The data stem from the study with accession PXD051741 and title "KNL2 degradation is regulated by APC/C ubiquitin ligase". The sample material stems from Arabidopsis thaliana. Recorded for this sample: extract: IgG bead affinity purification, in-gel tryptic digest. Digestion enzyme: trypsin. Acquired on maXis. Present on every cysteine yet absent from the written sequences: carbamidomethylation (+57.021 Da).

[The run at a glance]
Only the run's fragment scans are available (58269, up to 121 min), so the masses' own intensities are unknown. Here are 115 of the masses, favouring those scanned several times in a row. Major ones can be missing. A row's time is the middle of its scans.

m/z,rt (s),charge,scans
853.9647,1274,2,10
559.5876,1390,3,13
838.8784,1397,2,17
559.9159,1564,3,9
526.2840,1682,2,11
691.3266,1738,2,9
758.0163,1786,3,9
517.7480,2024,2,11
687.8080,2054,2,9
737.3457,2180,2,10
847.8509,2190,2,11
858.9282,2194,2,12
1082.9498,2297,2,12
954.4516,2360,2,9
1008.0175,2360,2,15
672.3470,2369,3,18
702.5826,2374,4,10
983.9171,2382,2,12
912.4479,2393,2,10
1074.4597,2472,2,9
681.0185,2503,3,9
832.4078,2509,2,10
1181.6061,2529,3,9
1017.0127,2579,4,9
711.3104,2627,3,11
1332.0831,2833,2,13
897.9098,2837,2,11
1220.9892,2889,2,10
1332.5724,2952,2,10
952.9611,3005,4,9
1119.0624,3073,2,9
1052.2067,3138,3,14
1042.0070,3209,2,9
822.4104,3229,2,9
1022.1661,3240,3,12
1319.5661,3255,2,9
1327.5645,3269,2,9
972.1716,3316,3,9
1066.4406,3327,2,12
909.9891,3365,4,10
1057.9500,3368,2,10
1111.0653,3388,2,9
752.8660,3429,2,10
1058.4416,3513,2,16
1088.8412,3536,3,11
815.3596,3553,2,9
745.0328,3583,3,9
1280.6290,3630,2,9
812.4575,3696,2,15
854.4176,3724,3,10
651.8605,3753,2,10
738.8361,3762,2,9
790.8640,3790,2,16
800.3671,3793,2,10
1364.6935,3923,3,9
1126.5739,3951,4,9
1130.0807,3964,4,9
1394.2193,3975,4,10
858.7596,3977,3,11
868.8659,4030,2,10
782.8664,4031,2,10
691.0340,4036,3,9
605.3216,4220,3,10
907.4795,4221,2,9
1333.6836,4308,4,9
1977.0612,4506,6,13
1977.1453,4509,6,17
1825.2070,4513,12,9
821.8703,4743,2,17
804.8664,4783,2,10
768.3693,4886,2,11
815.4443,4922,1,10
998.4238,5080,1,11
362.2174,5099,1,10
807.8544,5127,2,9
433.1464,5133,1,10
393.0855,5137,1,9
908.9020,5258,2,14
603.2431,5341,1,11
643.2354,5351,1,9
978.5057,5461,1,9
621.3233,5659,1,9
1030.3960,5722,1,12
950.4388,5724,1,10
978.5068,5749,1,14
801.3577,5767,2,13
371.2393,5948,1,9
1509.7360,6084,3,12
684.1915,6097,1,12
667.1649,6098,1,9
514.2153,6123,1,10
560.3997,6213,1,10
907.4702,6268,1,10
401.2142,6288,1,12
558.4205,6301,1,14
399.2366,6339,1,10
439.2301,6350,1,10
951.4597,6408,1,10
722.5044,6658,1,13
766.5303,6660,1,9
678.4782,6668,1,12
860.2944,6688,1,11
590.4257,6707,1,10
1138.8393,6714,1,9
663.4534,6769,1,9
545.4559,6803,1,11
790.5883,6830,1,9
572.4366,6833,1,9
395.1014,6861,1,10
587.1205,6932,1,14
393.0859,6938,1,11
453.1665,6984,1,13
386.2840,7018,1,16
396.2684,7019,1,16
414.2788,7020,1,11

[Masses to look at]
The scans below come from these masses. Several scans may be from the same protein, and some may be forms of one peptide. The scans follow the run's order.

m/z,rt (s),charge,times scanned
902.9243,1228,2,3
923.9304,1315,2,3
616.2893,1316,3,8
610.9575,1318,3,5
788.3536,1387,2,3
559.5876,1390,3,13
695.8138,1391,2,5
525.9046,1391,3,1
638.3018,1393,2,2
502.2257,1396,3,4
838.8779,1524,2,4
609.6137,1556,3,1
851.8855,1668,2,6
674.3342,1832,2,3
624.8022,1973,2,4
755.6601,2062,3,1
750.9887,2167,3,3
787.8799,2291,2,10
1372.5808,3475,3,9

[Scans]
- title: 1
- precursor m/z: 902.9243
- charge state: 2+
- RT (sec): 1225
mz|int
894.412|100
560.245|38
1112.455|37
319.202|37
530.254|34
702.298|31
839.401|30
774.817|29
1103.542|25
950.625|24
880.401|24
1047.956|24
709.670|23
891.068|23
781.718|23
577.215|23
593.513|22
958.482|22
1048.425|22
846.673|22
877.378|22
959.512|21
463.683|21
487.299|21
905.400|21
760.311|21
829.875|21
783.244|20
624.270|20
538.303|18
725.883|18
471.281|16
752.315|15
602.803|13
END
Peptide call: KTANDGDHGSEFLNTAK (high, 90%)
Assignments:
- y3+, 319.202
- y10+, 1103.542
- b5+, 530.254
- b7+, 702.298
- b11+, 1112.455
- b16++, 829.875
- parent-NH3++, 894.412

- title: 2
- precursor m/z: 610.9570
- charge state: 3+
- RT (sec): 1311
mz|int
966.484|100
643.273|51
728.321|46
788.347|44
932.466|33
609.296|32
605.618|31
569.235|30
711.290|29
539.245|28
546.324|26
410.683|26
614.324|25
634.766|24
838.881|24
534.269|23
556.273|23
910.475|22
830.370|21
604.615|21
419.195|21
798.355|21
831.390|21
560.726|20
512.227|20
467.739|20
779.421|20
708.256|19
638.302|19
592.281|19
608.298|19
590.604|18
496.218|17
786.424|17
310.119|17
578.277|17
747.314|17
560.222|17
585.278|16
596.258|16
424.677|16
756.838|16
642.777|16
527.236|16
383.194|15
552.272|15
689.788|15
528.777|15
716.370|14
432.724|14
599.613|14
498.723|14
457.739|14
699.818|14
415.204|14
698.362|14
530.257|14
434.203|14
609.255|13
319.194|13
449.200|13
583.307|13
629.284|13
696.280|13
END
Against scan 1, the neutral mass is about 26.02 Da heavier. Recurring here: scan 1's y3+. Shifted by that mass: that scan's b5+ to 556.273, b7+ to 728.321.
Peptide call: (+26.02)-KTANDGDHGSEFLNTAK (high, 85%) / none of these (very low, 15%)
Assignments:
- y3+, 319.194
- y5+, 546.324
- y9+, 966.484
- y10++, 552.272
- y12++, 638.302
- y15++, 788.347
- y16++, 838.881
- b5+, 556.273
- b7+, 728.321
- b12++, 643.273
- b13++, 699.818
- b14++, 756.838
- y16-NH3++, 830.370
- b5-NH3+, 539.245
- b6-NH3+, 596.258
- b7-NH3+, 711.290
- b8-NH3++, 424.677
- b10-H2O++, 496.218
- b12-NH3++, 634.766
- b15-H2O++, 798.355

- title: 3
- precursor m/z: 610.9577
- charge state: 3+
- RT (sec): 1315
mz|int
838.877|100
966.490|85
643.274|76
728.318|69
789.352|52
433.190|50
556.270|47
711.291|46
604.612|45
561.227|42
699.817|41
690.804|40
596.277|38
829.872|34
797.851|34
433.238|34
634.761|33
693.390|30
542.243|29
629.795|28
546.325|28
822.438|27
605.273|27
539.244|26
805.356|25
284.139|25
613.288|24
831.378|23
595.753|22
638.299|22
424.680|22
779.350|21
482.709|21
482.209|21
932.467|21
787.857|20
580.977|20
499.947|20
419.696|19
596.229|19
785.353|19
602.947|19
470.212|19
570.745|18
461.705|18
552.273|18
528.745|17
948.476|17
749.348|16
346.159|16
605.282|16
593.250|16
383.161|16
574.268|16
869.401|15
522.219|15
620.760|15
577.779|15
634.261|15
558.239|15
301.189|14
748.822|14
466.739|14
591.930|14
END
The same precursor as scan 2 and at about the same time. Shared peaks include that scan's b7+, b12++, b13++, y5+, y9+, y10++, y12++ and y16++.
Peptide call: (+26.02)-KTANDGDHGSEFLNTAK (high, 85%) / none of these (very low, 15%)
Assignments:
- y4+, 433.238
- y5+, 546.325
- y6+, 693.390
- y7+, 822.438
- y9+, 966.490
- y10++, 552.273
- y12++, 638.299
- y16++, 838.877
- b5+, 556.270
- b6+, 613.288
- b7+, 728.318
- b8++, 433.190
- b9++, 461.705
- b12++, 643.274
- b13++, 699.817
- y3-H2O+, 301.189
- y9-H2O+, 948.476
- y12-NH3++, 629.795
- y15-H2O++, 779.350
- y16-H2O++, 829.872
- b5-NH3+, 539.244
- b7-NH3+, 711.291
- b8-NH3++, 424.680
- b11-NH3++, 561.227
- b12-H2O++, 634.261
- b12-NH3++, 634.761
- b13-H2O++, 690.804
- parent-NH3+++, 605.282

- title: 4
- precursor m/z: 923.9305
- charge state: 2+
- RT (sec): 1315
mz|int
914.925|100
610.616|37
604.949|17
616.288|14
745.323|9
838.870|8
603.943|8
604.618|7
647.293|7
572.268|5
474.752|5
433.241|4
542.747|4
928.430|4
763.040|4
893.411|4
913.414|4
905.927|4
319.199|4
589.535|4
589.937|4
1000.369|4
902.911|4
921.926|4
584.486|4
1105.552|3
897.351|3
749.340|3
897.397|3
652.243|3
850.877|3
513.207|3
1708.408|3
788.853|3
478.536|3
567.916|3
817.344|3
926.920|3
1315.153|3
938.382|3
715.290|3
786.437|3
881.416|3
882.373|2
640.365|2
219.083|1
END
Peptide call: (+42.01)-KTANDGDHGSEFLNTAK (very low, 25%) / K(+42.01)TANDGDHGSEFLNTAK (very low, 5%) / none of these (moderate, 70%)
Same sequence; the site is what is uncertain.
Assignments for the first candidate:
- y3+, 319.199
- y4+, 433.241
- y16++, 838.870
- b5+, 572.268
- b9+, 938.382
- b16++, 850.877
- y9-H2O++, 474.752
- parent-H2O++, 914.925

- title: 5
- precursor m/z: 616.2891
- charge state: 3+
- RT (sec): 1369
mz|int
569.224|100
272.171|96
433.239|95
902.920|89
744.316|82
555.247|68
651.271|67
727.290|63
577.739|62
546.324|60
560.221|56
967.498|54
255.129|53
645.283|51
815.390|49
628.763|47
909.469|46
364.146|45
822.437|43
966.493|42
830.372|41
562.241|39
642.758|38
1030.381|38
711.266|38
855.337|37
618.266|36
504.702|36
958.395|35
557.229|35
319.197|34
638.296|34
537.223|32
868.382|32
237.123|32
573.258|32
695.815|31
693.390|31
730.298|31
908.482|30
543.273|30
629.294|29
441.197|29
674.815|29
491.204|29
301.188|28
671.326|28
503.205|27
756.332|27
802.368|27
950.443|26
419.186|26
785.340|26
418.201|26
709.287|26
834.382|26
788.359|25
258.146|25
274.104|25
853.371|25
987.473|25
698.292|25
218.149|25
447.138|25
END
Against scan 3, this peptide measures about 15.99 Da heavier. The peaks in common include that scan's y4+, y5+, y6+, y7+, y9+ and y12++. Shifted by that mass, divided by the ion's charge: scan 3's b6+ to 629.294, b7+ to 744.316, b8++ to 441.197, b12++ to 651.271.
Peptide call: (+42.01)-KTANDGDHGSEFLNTAK (high, 85%) / none of these (very low, 15%)
Assignments:
- y2+, 218.149
- y3+, 319.197
- y4+, 433.239
- y5+, 546.324
- y6+, 693.390
- y7+, 822.437
- y8+, 909.469
- y9+, 966.493
- y12++, 638.296
- y13++, 695.815
- y15++, 788.359
- b6+, 629.294
- b7+, 744.316
- b8++, 441.197
- b11++, 577.739
- b12++, 651.271
- y3-H2O+, 301.188
- y10-H2O++, 543.273
- y16-NH3++, 830.372
- b2-NH3+, 255.129
- b5-NH3+, 555.247
- b7-NH3+, 727.290
- b7-NH3++, 364.146
- b10-NH3++, 504.702
- b11-NH3++, 569.224
- b12-NH3++, 642.758
- b14-NH3++, 756.332
- internal GSE, 274.104

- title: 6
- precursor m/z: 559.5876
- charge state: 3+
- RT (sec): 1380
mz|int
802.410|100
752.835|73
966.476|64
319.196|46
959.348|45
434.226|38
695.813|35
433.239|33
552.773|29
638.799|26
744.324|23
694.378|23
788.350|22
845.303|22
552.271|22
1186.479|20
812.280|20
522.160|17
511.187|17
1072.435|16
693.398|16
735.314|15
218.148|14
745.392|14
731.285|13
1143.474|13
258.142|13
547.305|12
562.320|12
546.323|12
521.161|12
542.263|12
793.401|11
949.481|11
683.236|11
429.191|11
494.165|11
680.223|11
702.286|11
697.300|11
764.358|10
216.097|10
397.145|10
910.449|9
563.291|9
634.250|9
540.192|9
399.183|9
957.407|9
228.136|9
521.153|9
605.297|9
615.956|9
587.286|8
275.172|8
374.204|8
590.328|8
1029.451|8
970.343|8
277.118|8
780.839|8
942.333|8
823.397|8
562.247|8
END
Against scan 2, this peptide measures about 154.11 Da lighter. The peaks in common include scan 2's y3+, y5+, y9+, y10++ and y15++.
Peptide call: TANDGDHGSEFLNTAK (very high, 99%)
Assignments:
- y2+, 218.148
- y3+, 319.196
- y4+, 433.239
- y5+, 546.323
- y6+, 693.398
- y9+, 966.476
- y10++, 552.271
- y13++, 695.813
- y14++, 752.835
- y15++, 788.350
- y14-NH3++, 744.324
- internal DHGS, 397.145
- y10++ isotope, 552.773

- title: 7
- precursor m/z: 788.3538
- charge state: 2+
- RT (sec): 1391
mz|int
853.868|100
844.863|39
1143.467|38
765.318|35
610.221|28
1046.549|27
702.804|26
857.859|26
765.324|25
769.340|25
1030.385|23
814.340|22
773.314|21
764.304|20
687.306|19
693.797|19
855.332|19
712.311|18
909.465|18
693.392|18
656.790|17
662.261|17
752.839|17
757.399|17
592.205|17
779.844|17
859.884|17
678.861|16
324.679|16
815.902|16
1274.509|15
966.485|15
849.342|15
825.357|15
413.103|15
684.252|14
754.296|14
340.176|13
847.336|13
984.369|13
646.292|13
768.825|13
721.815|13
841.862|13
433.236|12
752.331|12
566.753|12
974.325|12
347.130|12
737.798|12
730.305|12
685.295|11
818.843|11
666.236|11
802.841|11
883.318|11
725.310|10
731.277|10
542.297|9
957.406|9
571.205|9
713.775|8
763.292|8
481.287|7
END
Against scan 6, the neutral mass is about 101.05 Da lighter. Shared peaks include that scan's y4+, y6+, y9+ and y14++.
Peptide call: ANDGDHGSEFLNTAK (high, 85%) / none of these (very low, 15%)
Assignments:
- y4+, 433.236
- y6+, 693.392
- y8+, 909.465
- y9+, 966.485
- y14++, 752.839
- b6+, 610.221
- b9+, 883.318
- b10+, 1030.385
- b11+, 1143.467
- y13-NH3++, 687.306
- b6-H2O+, 592.205
- parent-NH3++, 779.844

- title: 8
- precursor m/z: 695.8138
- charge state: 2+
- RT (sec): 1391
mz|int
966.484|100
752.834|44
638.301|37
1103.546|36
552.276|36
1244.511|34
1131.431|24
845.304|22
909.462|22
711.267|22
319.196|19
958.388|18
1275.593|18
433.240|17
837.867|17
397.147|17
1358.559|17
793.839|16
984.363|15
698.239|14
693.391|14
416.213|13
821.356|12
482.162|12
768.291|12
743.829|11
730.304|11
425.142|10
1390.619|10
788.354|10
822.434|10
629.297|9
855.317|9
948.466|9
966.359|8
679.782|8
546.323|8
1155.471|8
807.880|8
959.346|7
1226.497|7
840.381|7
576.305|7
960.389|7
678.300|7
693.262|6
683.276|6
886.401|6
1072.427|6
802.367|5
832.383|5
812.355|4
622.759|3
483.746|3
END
Against scan 7, this peptide measures about 185.08 Da lighter. Recurring here: that scan's y4+, y6+, y8+ and y9+. Shifted by that mass: scan 7's b6+ to 425.142 (b4+ here), b9+ to 698.239 (b7+ here), b10+ to 845.304 (b8+ here), b11+ to 958.388 (b9+ here).
Peptide call: DGDHGSEFLNTAK (very high, 99%)
Assignments:
- y3+, 319.196
- y4+, 433.240
- y5+, 546.323
- y6+, 693.391
- y7+, 822.434
- y8+, 909.462
- y9+, 966.484
- y9++, 483.746
- y10+, 1103.546
- y10++, 552.276
- y12+, 1275.593
- y12++, 638.301
- b4+, 425.142
- b5+, 482.162
- b7+, 698.239
- b8+, 845.304
- b9+, 958.388
- b10+, 1072.427
- b12+, 1244.511
- b12++, 622.759
- y4-NH3+, 416.213
- y12-H2O++, 629.297
- b11-H2O+, 1155.471
- b12-H2O+, 1226.497
- a4+, 397.147
- parent+, 1390.619

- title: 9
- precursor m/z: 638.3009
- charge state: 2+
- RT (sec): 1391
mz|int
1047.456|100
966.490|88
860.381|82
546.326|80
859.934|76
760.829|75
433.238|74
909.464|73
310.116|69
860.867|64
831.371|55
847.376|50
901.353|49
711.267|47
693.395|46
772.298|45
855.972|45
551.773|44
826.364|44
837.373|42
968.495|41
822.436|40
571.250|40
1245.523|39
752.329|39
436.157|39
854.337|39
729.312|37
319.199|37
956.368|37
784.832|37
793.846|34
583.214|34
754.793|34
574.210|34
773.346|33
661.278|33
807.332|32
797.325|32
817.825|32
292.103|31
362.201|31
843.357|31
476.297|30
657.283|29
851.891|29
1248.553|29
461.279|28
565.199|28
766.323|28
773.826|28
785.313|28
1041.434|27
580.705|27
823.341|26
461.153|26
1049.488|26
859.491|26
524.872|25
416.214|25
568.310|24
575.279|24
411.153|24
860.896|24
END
Relative to scan 8, this peptide measures about 115.03 Da lighter. The peaks in common include that scan's y3+, y4+, y5+, y6+, y7+, y8+ and y9+. Moved by the same mass: scan 8's b4+ to 310.116 (b3+ here), b7+ to 583.214 (b6+ here), b9+ to 843.357 (b8+ here).
Peptide call: GDHGSEFLNTAK (very high, 99%)
Assignments:
- y3+, 319.199
- y4+, 433.238
- y5+, 546.326
- y6+, 693.395
- y7+, 822.436
- y8+, 909.464
- y9+, 966.490
- b3+, 310.116
- b6+, 583.214
- b8+, 843.357
- y4-NH3+, 416.214
- b3-H2O+, 292.103
- b5-H2O+, 436.157
- b6-H2O+, 565.199
- b10-NH3+, 1041.434

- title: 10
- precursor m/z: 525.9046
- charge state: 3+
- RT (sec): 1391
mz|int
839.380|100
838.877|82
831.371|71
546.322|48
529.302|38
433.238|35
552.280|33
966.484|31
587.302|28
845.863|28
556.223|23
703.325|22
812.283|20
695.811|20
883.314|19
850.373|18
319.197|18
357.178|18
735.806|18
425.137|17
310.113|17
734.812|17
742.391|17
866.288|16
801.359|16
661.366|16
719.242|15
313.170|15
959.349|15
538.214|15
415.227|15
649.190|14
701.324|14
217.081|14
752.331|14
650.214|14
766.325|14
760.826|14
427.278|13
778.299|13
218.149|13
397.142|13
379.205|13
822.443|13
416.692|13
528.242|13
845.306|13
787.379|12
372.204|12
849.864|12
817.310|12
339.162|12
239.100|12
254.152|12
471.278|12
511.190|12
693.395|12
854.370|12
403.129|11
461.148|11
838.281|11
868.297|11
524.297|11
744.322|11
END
Same neutral mass as scan 7, at another charge and at about the same time. Shared peaks include scan 7's b9+, y4+, y6+ and y9+.
Peptide call: ANDGDHGSEFLNTAK (very high, 99%)
Assignments:
- y2+, 218.149
- y3+, 319.197
- y4+, 433.238
- y5+, 546.322
- y6+, 693.395
- y9+, 966.484
- y10++, 552.280
- y13++, 695.811
- b9+, 883.314
- y4-H2O+, 415.227
- y14-NH3++, 744.322
- b7-NH3+, 650.214
- b9-NH3+, 866.288
- internal GDH, 310.113
- internal DHGS, 397.142
- internal DGDH, 425.137

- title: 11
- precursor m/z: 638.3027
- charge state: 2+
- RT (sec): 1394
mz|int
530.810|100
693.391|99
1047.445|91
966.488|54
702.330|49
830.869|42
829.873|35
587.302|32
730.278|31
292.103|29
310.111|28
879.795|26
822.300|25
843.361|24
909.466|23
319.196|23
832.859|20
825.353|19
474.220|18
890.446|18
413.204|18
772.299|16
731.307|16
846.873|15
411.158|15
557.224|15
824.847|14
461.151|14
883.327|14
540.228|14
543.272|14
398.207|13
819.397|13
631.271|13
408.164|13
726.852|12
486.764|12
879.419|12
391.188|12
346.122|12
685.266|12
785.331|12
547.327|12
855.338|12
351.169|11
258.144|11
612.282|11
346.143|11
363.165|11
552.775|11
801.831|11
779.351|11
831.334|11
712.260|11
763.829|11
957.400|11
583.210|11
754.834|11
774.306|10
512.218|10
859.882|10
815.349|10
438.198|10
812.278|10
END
The same precursor as scan 9 and at about the same time. Recurring here: that scan's b3+, b6+, b8+, y3+, y6+, y8+ and y9+.
Peptide call: GDHGSEFLNTAK (very high, 99%)
Assignments:
- y3+, 319.196
- y6+, 693.391
- y8+, 909.466
- y9+, 966.488
- b3+, 310.111
- b6+, 583.210
- b7+, 730.278
- b8+, 843.361
- b9+, 957.400
- y10-H2O++, 543.272
- b3-H2O+, 292.103
- b8-H2O+, 825.353

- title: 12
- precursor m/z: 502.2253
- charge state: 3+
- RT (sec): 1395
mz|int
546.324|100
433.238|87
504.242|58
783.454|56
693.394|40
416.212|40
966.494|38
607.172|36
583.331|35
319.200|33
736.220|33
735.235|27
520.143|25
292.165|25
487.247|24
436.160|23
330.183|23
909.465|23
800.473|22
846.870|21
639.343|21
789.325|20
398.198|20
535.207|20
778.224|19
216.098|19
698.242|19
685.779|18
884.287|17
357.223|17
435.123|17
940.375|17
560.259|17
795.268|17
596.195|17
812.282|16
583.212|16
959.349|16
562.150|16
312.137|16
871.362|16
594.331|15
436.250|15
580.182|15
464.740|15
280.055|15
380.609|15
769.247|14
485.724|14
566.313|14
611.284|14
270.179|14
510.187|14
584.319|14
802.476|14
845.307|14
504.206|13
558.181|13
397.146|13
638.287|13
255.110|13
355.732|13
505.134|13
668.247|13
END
Compared with scan 10, the neutral mass is about 71.04 Da lighter. Shared peaks include that scan's y3+, y4+, y5+, y6+ and y9+. Moved by the same mass: that scan's b9+ to 812.282 (b8+ here).
Peptide call: NDGDHGSEFLNTAK (high, 90%)
Assignments:
- y3+, 319.200
- y4+, 433.238
- y5+, 546.324
- y6+, 693.394
- y8+, 909.465
- y9+, 966.494
- b6+, 596.195
- b8+, 812.282
- b9+, 959.349
- y4-NH3+, 416.212
- b8-NH3+, 795.268
- internal DHGS, 397.146
- internal EFLN, 504.242

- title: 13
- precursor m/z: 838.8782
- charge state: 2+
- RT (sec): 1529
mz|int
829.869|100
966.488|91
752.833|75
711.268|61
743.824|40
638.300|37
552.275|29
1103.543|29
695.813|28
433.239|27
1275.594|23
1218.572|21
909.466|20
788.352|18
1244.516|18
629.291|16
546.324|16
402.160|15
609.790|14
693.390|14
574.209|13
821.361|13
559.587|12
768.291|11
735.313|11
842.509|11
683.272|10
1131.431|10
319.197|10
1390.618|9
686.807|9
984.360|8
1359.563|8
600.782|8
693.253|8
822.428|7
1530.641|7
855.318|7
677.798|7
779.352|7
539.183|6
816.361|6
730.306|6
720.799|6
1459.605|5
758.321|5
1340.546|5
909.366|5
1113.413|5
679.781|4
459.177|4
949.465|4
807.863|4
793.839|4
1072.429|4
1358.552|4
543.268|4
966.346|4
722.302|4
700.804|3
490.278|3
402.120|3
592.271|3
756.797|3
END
Same neutral mass as scan 6, at another charge, but 2 min later. Recurring here: scan 6's y4+, y5+, y6+, y9+, y10++, y13++, y14++ and y15++.
Peptide call: TANDGDHGSEFLNTAK (very high, 99%)
Assignments:
- y3+, 319.197
- y4+, 433.239
- y5+, 546.324
- y6+, 693.390
- y7+, 822.428
- y8+, 909.466
- y9+, 966.488
- y10+, 1103.543
- y10++, 552.275
- y11+, 1218.572
- y11++, 609.790
- y12+, 1275.594
- y12++, 638.300
- y13+, 1390.618
- y13++, 695.813
- y14++, 752.833
- y15++, 788.352
- b4+, 402.160
- b5+, 459.177
- b6+, 574.209
- b7+, 711.268
- b8+, 768.291
- b9+, 855.318
- b10+, 984.360
- b11+, 1131.431
- b12+, 1244.516
- b13+, 1358.552
- b13++, 679.781
- b14+, 1459.605
- b14++, 730.306
- b15+, 1530.641
- y9-NH3+, 949.465
- y10-H2O++, 543.268
- y11-H2O++, 600.782
- y12-H2O++, 629.291
- y13-H2O++, 686.807
- y14-H2O++, 743.824
- y15-H2O++, 779.352
- b7-H2O+, 693.253
- b10-H2O+, 966.346
- b11-H2O+, 1113.413
- b13-H2O+, 1340.546
- a7+, 683.272
- parent-H2O++, 829.869

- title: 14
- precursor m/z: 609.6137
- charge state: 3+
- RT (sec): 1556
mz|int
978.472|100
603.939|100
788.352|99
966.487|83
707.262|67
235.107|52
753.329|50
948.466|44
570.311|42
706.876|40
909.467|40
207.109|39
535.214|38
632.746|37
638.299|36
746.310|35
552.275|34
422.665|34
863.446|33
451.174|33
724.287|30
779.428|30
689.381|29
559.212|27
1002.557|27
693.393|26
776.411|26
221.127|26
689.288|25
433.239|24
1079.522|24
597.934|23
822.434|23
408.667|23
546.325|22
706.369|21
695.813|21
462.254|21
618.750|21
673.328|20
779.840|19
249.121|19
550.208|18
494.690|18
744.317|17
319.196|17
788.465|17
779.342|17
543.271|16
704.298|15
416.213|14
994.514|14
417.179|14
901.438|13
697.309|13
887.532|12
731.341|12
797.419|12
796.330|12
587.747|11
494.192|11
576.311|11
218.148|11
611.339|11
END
Peptide call: unidentified

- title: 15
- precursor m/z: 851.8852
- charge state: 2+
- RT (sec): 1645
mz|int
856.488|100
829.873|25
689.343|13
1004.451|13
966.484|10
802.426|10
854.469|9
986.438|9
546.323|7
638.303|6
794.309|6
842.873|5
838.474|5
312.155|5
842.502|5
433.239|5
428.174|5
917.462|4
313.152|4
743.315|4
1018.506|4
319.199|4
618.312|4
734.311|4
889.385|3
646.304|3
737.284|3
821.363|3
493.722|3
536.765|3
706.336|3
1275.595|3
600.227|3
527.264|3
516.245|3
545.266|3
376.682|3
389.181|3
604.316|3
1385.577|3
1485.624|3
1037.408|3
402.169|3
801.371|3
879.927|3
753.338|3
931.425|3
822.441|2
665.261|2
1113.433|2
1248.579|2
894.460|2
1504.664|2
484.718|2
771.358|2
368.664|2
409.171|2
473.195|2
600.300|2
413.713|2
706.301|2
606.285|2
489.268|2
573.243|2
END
Compared with scan 13, this peptide measures about 26.01 Da heavier. Shared peaks include scan 13's y3+, y4+, y5+, y7+, y9+, y12+ and y12++. Shifted by that mass: that scan's b4+ to 428.174, b6+ to 600.227, b7+ to 737.284, b8+ to 794.309, b14+ to 1485.624.
Peptide call: (+26.02)-TANDGDHGSEFLNTAK (high, 85%) / none of these (very low, 15%)
Assignments:
- y3+, 319.199
- y4+, 433.239
- y5+, 546.323
- y7+, 822.441
- y9+, 966.484
- y12+, 1275.595
- y12++, 638.303
- y14+, 1504.664
- b3+, 313.152
- b4+, 428.174
- b6+, 600.227
- b7+, 737.284
- b8+, 794.309
- b14+, 1485.624
- b14++, 743.315
- b14-H2O++, 734.311
- parent-H2O++, 842.873

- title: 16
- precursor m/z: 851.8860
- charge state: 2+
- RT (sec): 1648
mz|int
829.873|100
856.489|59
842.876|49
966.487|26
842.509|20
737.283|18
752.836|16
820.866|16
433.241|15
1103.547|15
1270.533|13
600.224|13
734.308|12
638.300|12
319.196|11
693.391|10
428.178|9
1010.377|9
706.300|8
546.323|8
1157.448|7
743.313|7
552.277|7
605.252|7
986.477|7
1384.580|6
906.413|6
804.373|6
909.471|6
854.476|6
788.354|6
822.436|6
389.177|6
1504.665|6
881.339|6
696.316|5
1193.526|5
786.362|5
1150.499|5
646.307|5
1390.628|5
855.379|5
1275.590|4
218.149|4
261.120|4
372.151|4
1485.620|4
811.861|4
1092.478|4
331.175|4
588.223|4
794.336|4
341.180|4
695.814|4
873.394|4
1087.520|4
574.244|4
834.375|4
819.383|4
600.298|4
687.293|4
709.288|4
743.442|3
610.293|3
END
Same precursor as scan 15 and at about the same time. Shared peaks include that scan's y3+, y4+, y5+, y7+, y9+, y12+, y12++ and y14+.
Peptide call: (+26.02)-TANDGDHGSEFLNTAK (moderate, 80%) / none of these (very low, 20%)
Assignments:
- y2+, 218.149
- y3+, 319.196
- y4+, 433.241
- y5+, 546.323
- y6+, 693.391
- y7+, 822.436
- y8+, 909.471
- y9+, 966.487
- y10+, 1103.547
- y10++, 552.277
- y12+, 1275.590
- y12++, 638.300
- y13+, 1390.628
- y13++, 695.814
- y14+, 1504.665
- y14++, 752.836
- y15++, 788.354
- b4+, 428.178
- b6+, 600.224
- b7+, 737.283
- b9+, 881.339
- b10+, 1010.377
- b11+, 1157.448
- b12+, 1270.533
- b13+, 1384.580
- b14+, 1485.620
- b14++, 743.313
- y13-NH3++, 687.293
- b14-H2O++, 734.308
- a7+, 709.288
- parent-H2O++, 842.876
- y13++ isotope, 696.316

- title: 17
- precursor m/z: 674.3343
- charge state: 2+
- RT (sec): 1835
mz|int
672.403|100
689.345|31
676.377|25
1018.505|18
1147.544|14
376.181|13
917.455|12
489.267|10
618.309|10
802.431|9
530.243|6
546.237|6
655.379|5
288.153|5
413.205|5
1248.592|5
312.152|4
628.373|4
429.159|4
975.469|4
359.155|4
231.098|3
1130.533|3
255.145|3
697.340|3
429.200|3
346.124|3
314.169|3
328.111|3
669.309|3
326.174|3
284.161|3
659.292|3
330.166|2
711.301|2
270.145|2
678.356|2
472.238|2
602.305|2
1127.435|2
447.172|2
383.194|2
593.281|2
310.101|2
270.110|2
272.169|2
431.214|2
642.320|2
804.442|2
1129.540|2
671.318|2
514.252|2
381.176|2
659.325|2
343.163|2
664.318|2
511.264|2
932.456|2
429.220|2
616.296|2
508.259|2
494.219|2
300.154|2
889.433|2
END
Peptide call: VTETDIAEINDK (very high, 99%)
Assignments:
- y3+, 376.181
- y4+, 489.267
- y5+, 618.309
- y6+, 689.345
- y7+, 802.431
- y8+, 917.455
- y9+, 1018.505
- y10+, 1147.544
- y11+, 1248.592
- b3+, 330.166
- b4+, 431.214
- b5+, 546.237
- b6+, 659.325
- y3-NH3+, 359.155
- y4-NH3+, 472.238
- y10-H2O+, 1129.540
- y10-NH3+, 1130.533
- y11-NH3++, 616.296
- b3-H2O+, 312.152
- b4-H2O+, 413.205
- internal DIA, 300.154
- internal IAE, 314.169
- internal ETD-H2O, 328.111
- internal IND, 343.163
- internal ETD, 346.124
- internal DIAE, 429.200
- internal TETD, 447.172

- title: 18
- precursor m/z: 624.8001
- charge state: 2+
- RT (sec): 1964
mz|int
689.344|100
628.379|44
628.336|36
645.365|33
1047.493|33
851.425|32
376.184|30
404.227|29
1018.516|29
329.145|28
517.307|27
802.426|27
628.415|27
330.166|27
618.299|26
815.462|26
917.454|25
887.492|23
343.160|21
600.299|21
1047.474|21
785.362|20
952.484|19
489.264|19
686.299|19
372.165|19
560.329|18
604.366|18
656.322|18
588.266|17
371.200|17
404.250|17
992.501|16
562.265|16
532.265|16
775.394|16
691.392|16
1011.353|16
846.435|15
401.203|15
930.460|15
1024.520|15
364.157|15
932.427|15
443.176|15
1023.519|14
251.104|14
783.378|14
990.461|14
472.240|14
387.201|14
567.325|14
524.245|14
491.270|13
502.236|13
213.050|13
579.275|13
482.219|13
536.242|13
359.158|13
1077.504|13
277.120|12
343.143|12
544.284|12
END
Against scan 17, this peptide measures about 99.07 Da lighter. The peaks in common include scan 17's y3+, y4+, y6+, y7+ and y8+.
Peptide call: TETDIAEINDK (very high, 99%)
Assignments:
- y3+, 376.184
- y4+, 489.264
- y6+, 689.344
- y7+, 802.426
- y8+, 917.454
- y3-NH3+, 359.158
- y4-NH3+, 472.240
- y5-H2O+, 600.299
- internal TDI, 330.166
- internal IND, 343.160
- internal TDIA, 401.203

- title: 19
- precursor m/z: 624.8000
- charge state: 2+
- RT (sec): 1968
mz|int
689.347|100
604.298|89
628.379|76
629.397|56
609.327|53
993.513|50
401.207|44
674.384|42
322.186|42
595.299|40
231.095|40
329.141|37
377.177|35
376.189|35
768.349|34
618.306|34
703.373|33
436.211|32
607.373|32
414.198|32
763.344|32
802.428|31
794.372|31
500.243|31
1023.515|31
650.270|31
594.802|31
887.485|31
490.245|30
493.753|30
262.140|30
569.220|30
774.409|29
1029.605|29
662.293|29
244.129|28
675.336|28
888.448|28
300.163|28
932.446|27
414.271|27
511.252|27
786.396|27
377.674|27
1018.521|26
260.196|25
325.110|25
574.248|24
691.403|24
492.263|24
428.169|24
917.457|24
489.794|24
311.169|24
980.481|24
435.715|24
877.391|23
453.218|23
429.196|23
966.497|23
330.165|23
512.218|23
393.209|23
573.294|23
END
The same precursor as scan 18 and at about the same time. Recurring here: scan 18's y3+, y6+, y7+ and y8+.
Peptide call: TETDIAEINDK (very high, 99%)
Assignments:
- y2+, 262.140
- y3+, 376.189
- y5+, 618.306
- y6+, 689.347
- y7+, 802.428
- y8+, 917.457
- y9+, 1018.521
- b2+, 231.095
- y2-H2O+, 244.129
- y7-NH3++, 393.209

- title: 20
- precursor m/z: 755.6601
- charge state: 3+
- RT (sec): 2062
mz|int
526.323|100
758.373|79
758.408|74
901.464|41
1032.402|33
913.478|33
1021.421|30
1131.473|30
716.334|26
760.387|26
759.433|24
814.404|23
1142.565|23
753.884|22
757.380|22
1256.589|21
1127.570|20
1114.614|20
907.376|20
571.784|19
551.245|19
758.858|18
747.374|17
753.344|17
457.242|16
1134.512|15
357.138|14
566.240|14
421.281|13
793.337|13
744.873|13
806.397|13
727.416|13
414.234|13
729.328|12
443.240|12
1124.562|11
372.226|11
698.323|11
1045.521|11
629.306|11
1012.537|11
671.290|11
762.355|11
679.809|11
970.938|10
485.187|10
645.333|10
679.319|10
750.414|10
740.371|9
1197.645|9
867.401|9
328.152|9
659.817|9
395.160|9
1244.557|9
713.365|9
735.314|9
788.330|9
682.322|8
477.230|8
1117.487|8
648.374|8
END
Peptide call: GDVERDGCE(+14.02)VINNEDSEWK (very low, 15%) / GDVER(+14.02)DGCEVINNEDSEWK (very low, 10%) / GD(+14.02)VERDGCEVINNEDSEWK (very low, 5%) / GDVERD(+14.02)GCEVINNEDSEWK (very low, 5%) / none of these (moderate, 65%)
Same sequence; the site is what is uncertain.
Assignments for the first candidate:
- y6+, 793.337
- y7+, 907.376
- y8+, 1021.421
- y9+, 1134.512
- b9+, 1032.402
- b10+, 1131.473
- b10++, 566.240
- b11+, 1244.557
- b12++, 679.809
- y9-NH3+, 1117.487
- y13-H2O++, 788.330
- b12-NH3++, 671.290

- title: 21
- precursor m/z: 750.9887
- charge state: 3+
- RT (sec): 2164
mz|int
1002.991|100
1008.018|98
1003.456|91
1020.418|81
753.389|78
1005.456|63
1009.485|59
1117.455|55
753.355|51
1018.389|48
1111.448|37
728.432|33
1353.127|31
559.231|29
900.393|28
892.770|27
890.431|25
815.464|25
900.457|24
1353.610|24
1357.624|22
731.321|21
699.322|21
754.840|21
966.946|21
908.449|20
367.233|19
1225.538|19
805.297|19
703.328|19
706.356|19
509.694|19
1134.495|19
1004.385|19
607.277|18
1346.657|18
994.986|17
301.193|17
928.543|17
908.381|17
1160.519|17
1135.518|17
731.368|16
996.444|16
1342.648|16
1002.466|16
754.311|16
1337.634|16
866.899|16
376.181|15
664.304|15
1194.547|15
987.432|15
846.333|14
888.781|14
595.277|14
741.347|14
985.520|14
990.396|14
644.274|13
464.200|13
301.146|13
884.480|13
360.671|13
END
Peptide call: GDVERDGCEVINNEDSEWK (low, 60%) / none of these (low, 40%)
Assignments:
- y5+, 664.304
- y9+, 1134.495
- b9+, 1018.389
- b9++, 509.694
- b10+, 1117.455
- b10++, 559.231
- y8-NH3+, 1004.385
- a9+, 990.396

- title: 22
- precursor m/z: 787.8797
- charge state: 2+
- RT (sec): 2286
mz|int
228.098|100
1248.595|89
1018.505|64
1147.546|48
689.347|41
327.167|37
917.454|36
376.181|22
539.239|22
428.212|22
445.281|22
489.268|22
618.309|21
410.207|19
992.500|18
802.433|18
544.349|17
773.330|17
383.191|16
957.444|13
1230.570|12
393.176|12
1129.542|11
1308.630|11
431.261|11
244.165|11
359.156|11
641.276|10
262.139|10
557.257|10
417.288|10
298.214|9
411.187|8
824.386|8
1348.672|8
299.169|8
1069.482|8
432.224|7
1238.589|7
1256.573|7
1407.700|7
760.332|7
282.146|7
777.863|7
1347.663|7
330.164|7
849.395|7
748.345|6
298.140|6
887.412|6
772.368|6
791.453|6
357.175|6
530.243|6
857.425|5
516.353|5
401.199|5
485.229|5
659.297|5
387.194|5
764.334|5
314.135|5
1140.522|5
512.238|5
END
Against scan 17, the neutral mass is about 227.09 Da heavier. Shared peaks include scan 17's y4+, y5+, y6+, y7+, y8+, y9+, y10+ and y11+. Shifted by that mass: that scan's b3+ to 557.257 (b5+ here), b5+ to 773.330 (b7+ here).
Peptide call: (+26.02)-SNVTETDIAEINDK (high, 85%) / none of these (very low, 15%)
Assignments:
- y2+, 262.139
- y3+, 376.181
- y4+, 489.268
- y5+, 618.309
- y6+, 689.347
- y7+, 802.433
- y8+, 917.454
- y9+, 1018.505
- y10+, 1147.546
- y11+, 1248.595
- y12+, 1347.663
- b2+, 228.098
- b3+, 327.167
- b4+, 428.212
- b5+, 557.257
- b7+, 773.330
- b9+, 957.444
- y3-NH3+, 359.156
- y10-H2O+, 1129.542
- b4-H2O+, 410.207
- b4-NH3+, 411.187
- b6-NH3+, 641.276
- a3+, 299.169
- internal VTE, 330.164
- internal EIN, 357.175
- internal TDIA, 401.199
- y12+ isotope, 1348.672

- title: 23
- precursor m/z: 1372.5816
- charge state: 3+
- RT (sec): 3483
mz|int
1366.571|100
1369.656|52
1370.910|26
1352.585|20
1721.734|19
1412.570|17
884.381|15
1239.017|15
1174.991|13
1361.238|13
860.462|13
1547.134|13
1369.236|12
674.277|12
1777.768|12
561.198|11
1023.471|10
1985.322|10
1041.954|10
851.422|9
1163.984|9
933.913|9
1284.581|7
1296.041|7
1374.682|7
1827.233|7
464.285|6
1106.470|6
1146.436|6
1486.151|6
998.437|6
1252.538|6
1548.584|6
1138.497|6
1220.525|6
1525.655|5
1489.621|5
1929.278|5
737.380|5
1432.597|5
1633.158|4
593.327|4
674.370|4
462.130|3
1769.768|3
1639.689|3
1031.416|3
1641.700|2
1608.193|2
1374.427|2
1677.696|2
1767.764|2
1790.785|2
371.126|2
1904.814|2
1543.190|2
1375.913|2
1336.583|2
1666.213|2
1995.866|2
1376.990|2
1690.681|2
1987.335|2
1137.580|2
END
Peptide call: DGCEVINNEDSEWKLDESEVQNLCNDGDNGSEGFIK (very high, 99%)
Assignments:
- y4+, 464.285
- y5+, 593.327
- y7+, 737.380
- y8+, 851.422
- y10+, 1023.471
- y11+, 1138.497
- y12+, 1252.538
- y13+, 1412.570
- y14+, 1525.655
- y15+, 1639.689
- y16+, 1767.764
- y16++, 884.381
- y17++, 933.913
- y18+, 1995.866
- y18++, 998.437
- y19++, 1041.954
- y20++, 1106.470
- y21++, 1163.984
- y22++, 1220.525
- y23++, 1284.581
- y30++, 1721.734
- b4+, 462.130
- b5+, 561.198
- b6+, 674.277
- b9+, 1031.416
- b10+, 1146.436
- b13+, 1548.584
- b20++, 1174.991
- b21++, 1239.017
- b22++, 1296.041
- b23++, 1352.585
- b24++, 1432.597
- b25++, 1489.621
- b26++, 1547.134
- b28++, 1633.158
- b35++, 1985.322
- y31-NH3++, 1769.768
- parent-H2O+++, 1366.571

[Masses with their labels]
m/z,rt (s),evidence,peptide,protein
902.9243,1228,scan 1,KTANDGDHGSEFLNTAK,KNL2
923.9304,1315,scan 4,(+42.01)-KTANDGDHGSEFLNTAK (only a guess),"KNL2, if the peptide is right"
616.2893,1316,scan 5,(+42.01)-KTANDGDHGSEFLNTAK,KNL2
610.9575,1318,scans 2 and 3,(+26.02)-KTANDGDHGSEFLNTAK,KNL2
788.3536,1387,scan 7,ANDGDHGSEFLNTAK,KNL2
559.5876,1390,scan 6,TANDGDHGSEFLNTAK,KNL2
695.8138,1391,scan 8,DGDHGSEFLNTAK,KNL2
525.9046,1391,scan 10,ANDGDHGSEFLNTAK,KNL2
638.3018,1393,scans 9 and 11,GDHGSEFLNTAK,KNL2
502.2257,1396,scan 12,NDGDHGSEFLNTAK,KNL2
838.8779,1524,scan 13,TANDGDHGSEFLNTAK,KNL2
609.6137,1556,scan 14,no label,-
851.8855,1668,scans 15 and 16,(+26.02)-TANDGDHGSEFLNTAK,KNL2
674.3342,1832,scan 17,VTETDIAEINDK,KNL2
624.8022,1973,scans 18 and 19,TETDIAEINDK,KNL2
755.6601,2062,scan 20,GDVERDGCE(+14.02)VINNEDSEWK (only a guess),"KNL2, if the peptide is right"
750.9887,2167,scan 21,GDVERDGCEVINNEDSEWK (uncertain),"KNL2, if the peptide is right"
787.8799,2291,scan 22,(+26.02)-SNVTETDIAEINDK,KNL2
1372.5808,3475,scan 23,DGCEVINNEDSEWKLDESEVQNLCNDGDNGSEGFIK,KNL2

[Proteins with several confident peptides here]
- Scans 1, 2, 3, 5, 6, 7, 8, 9, 10, 11, 12, 13, 15, 17, 18, 19, 22 and 23: 10 peptides of Kinetochore-associated protein KNL-2 homolog (KNL2, F4KCE9). These scans cover residues 162-175, 206-222 and 229-264 of its 598 residues. Scans 4, 16, 20 and 21 may belong here too.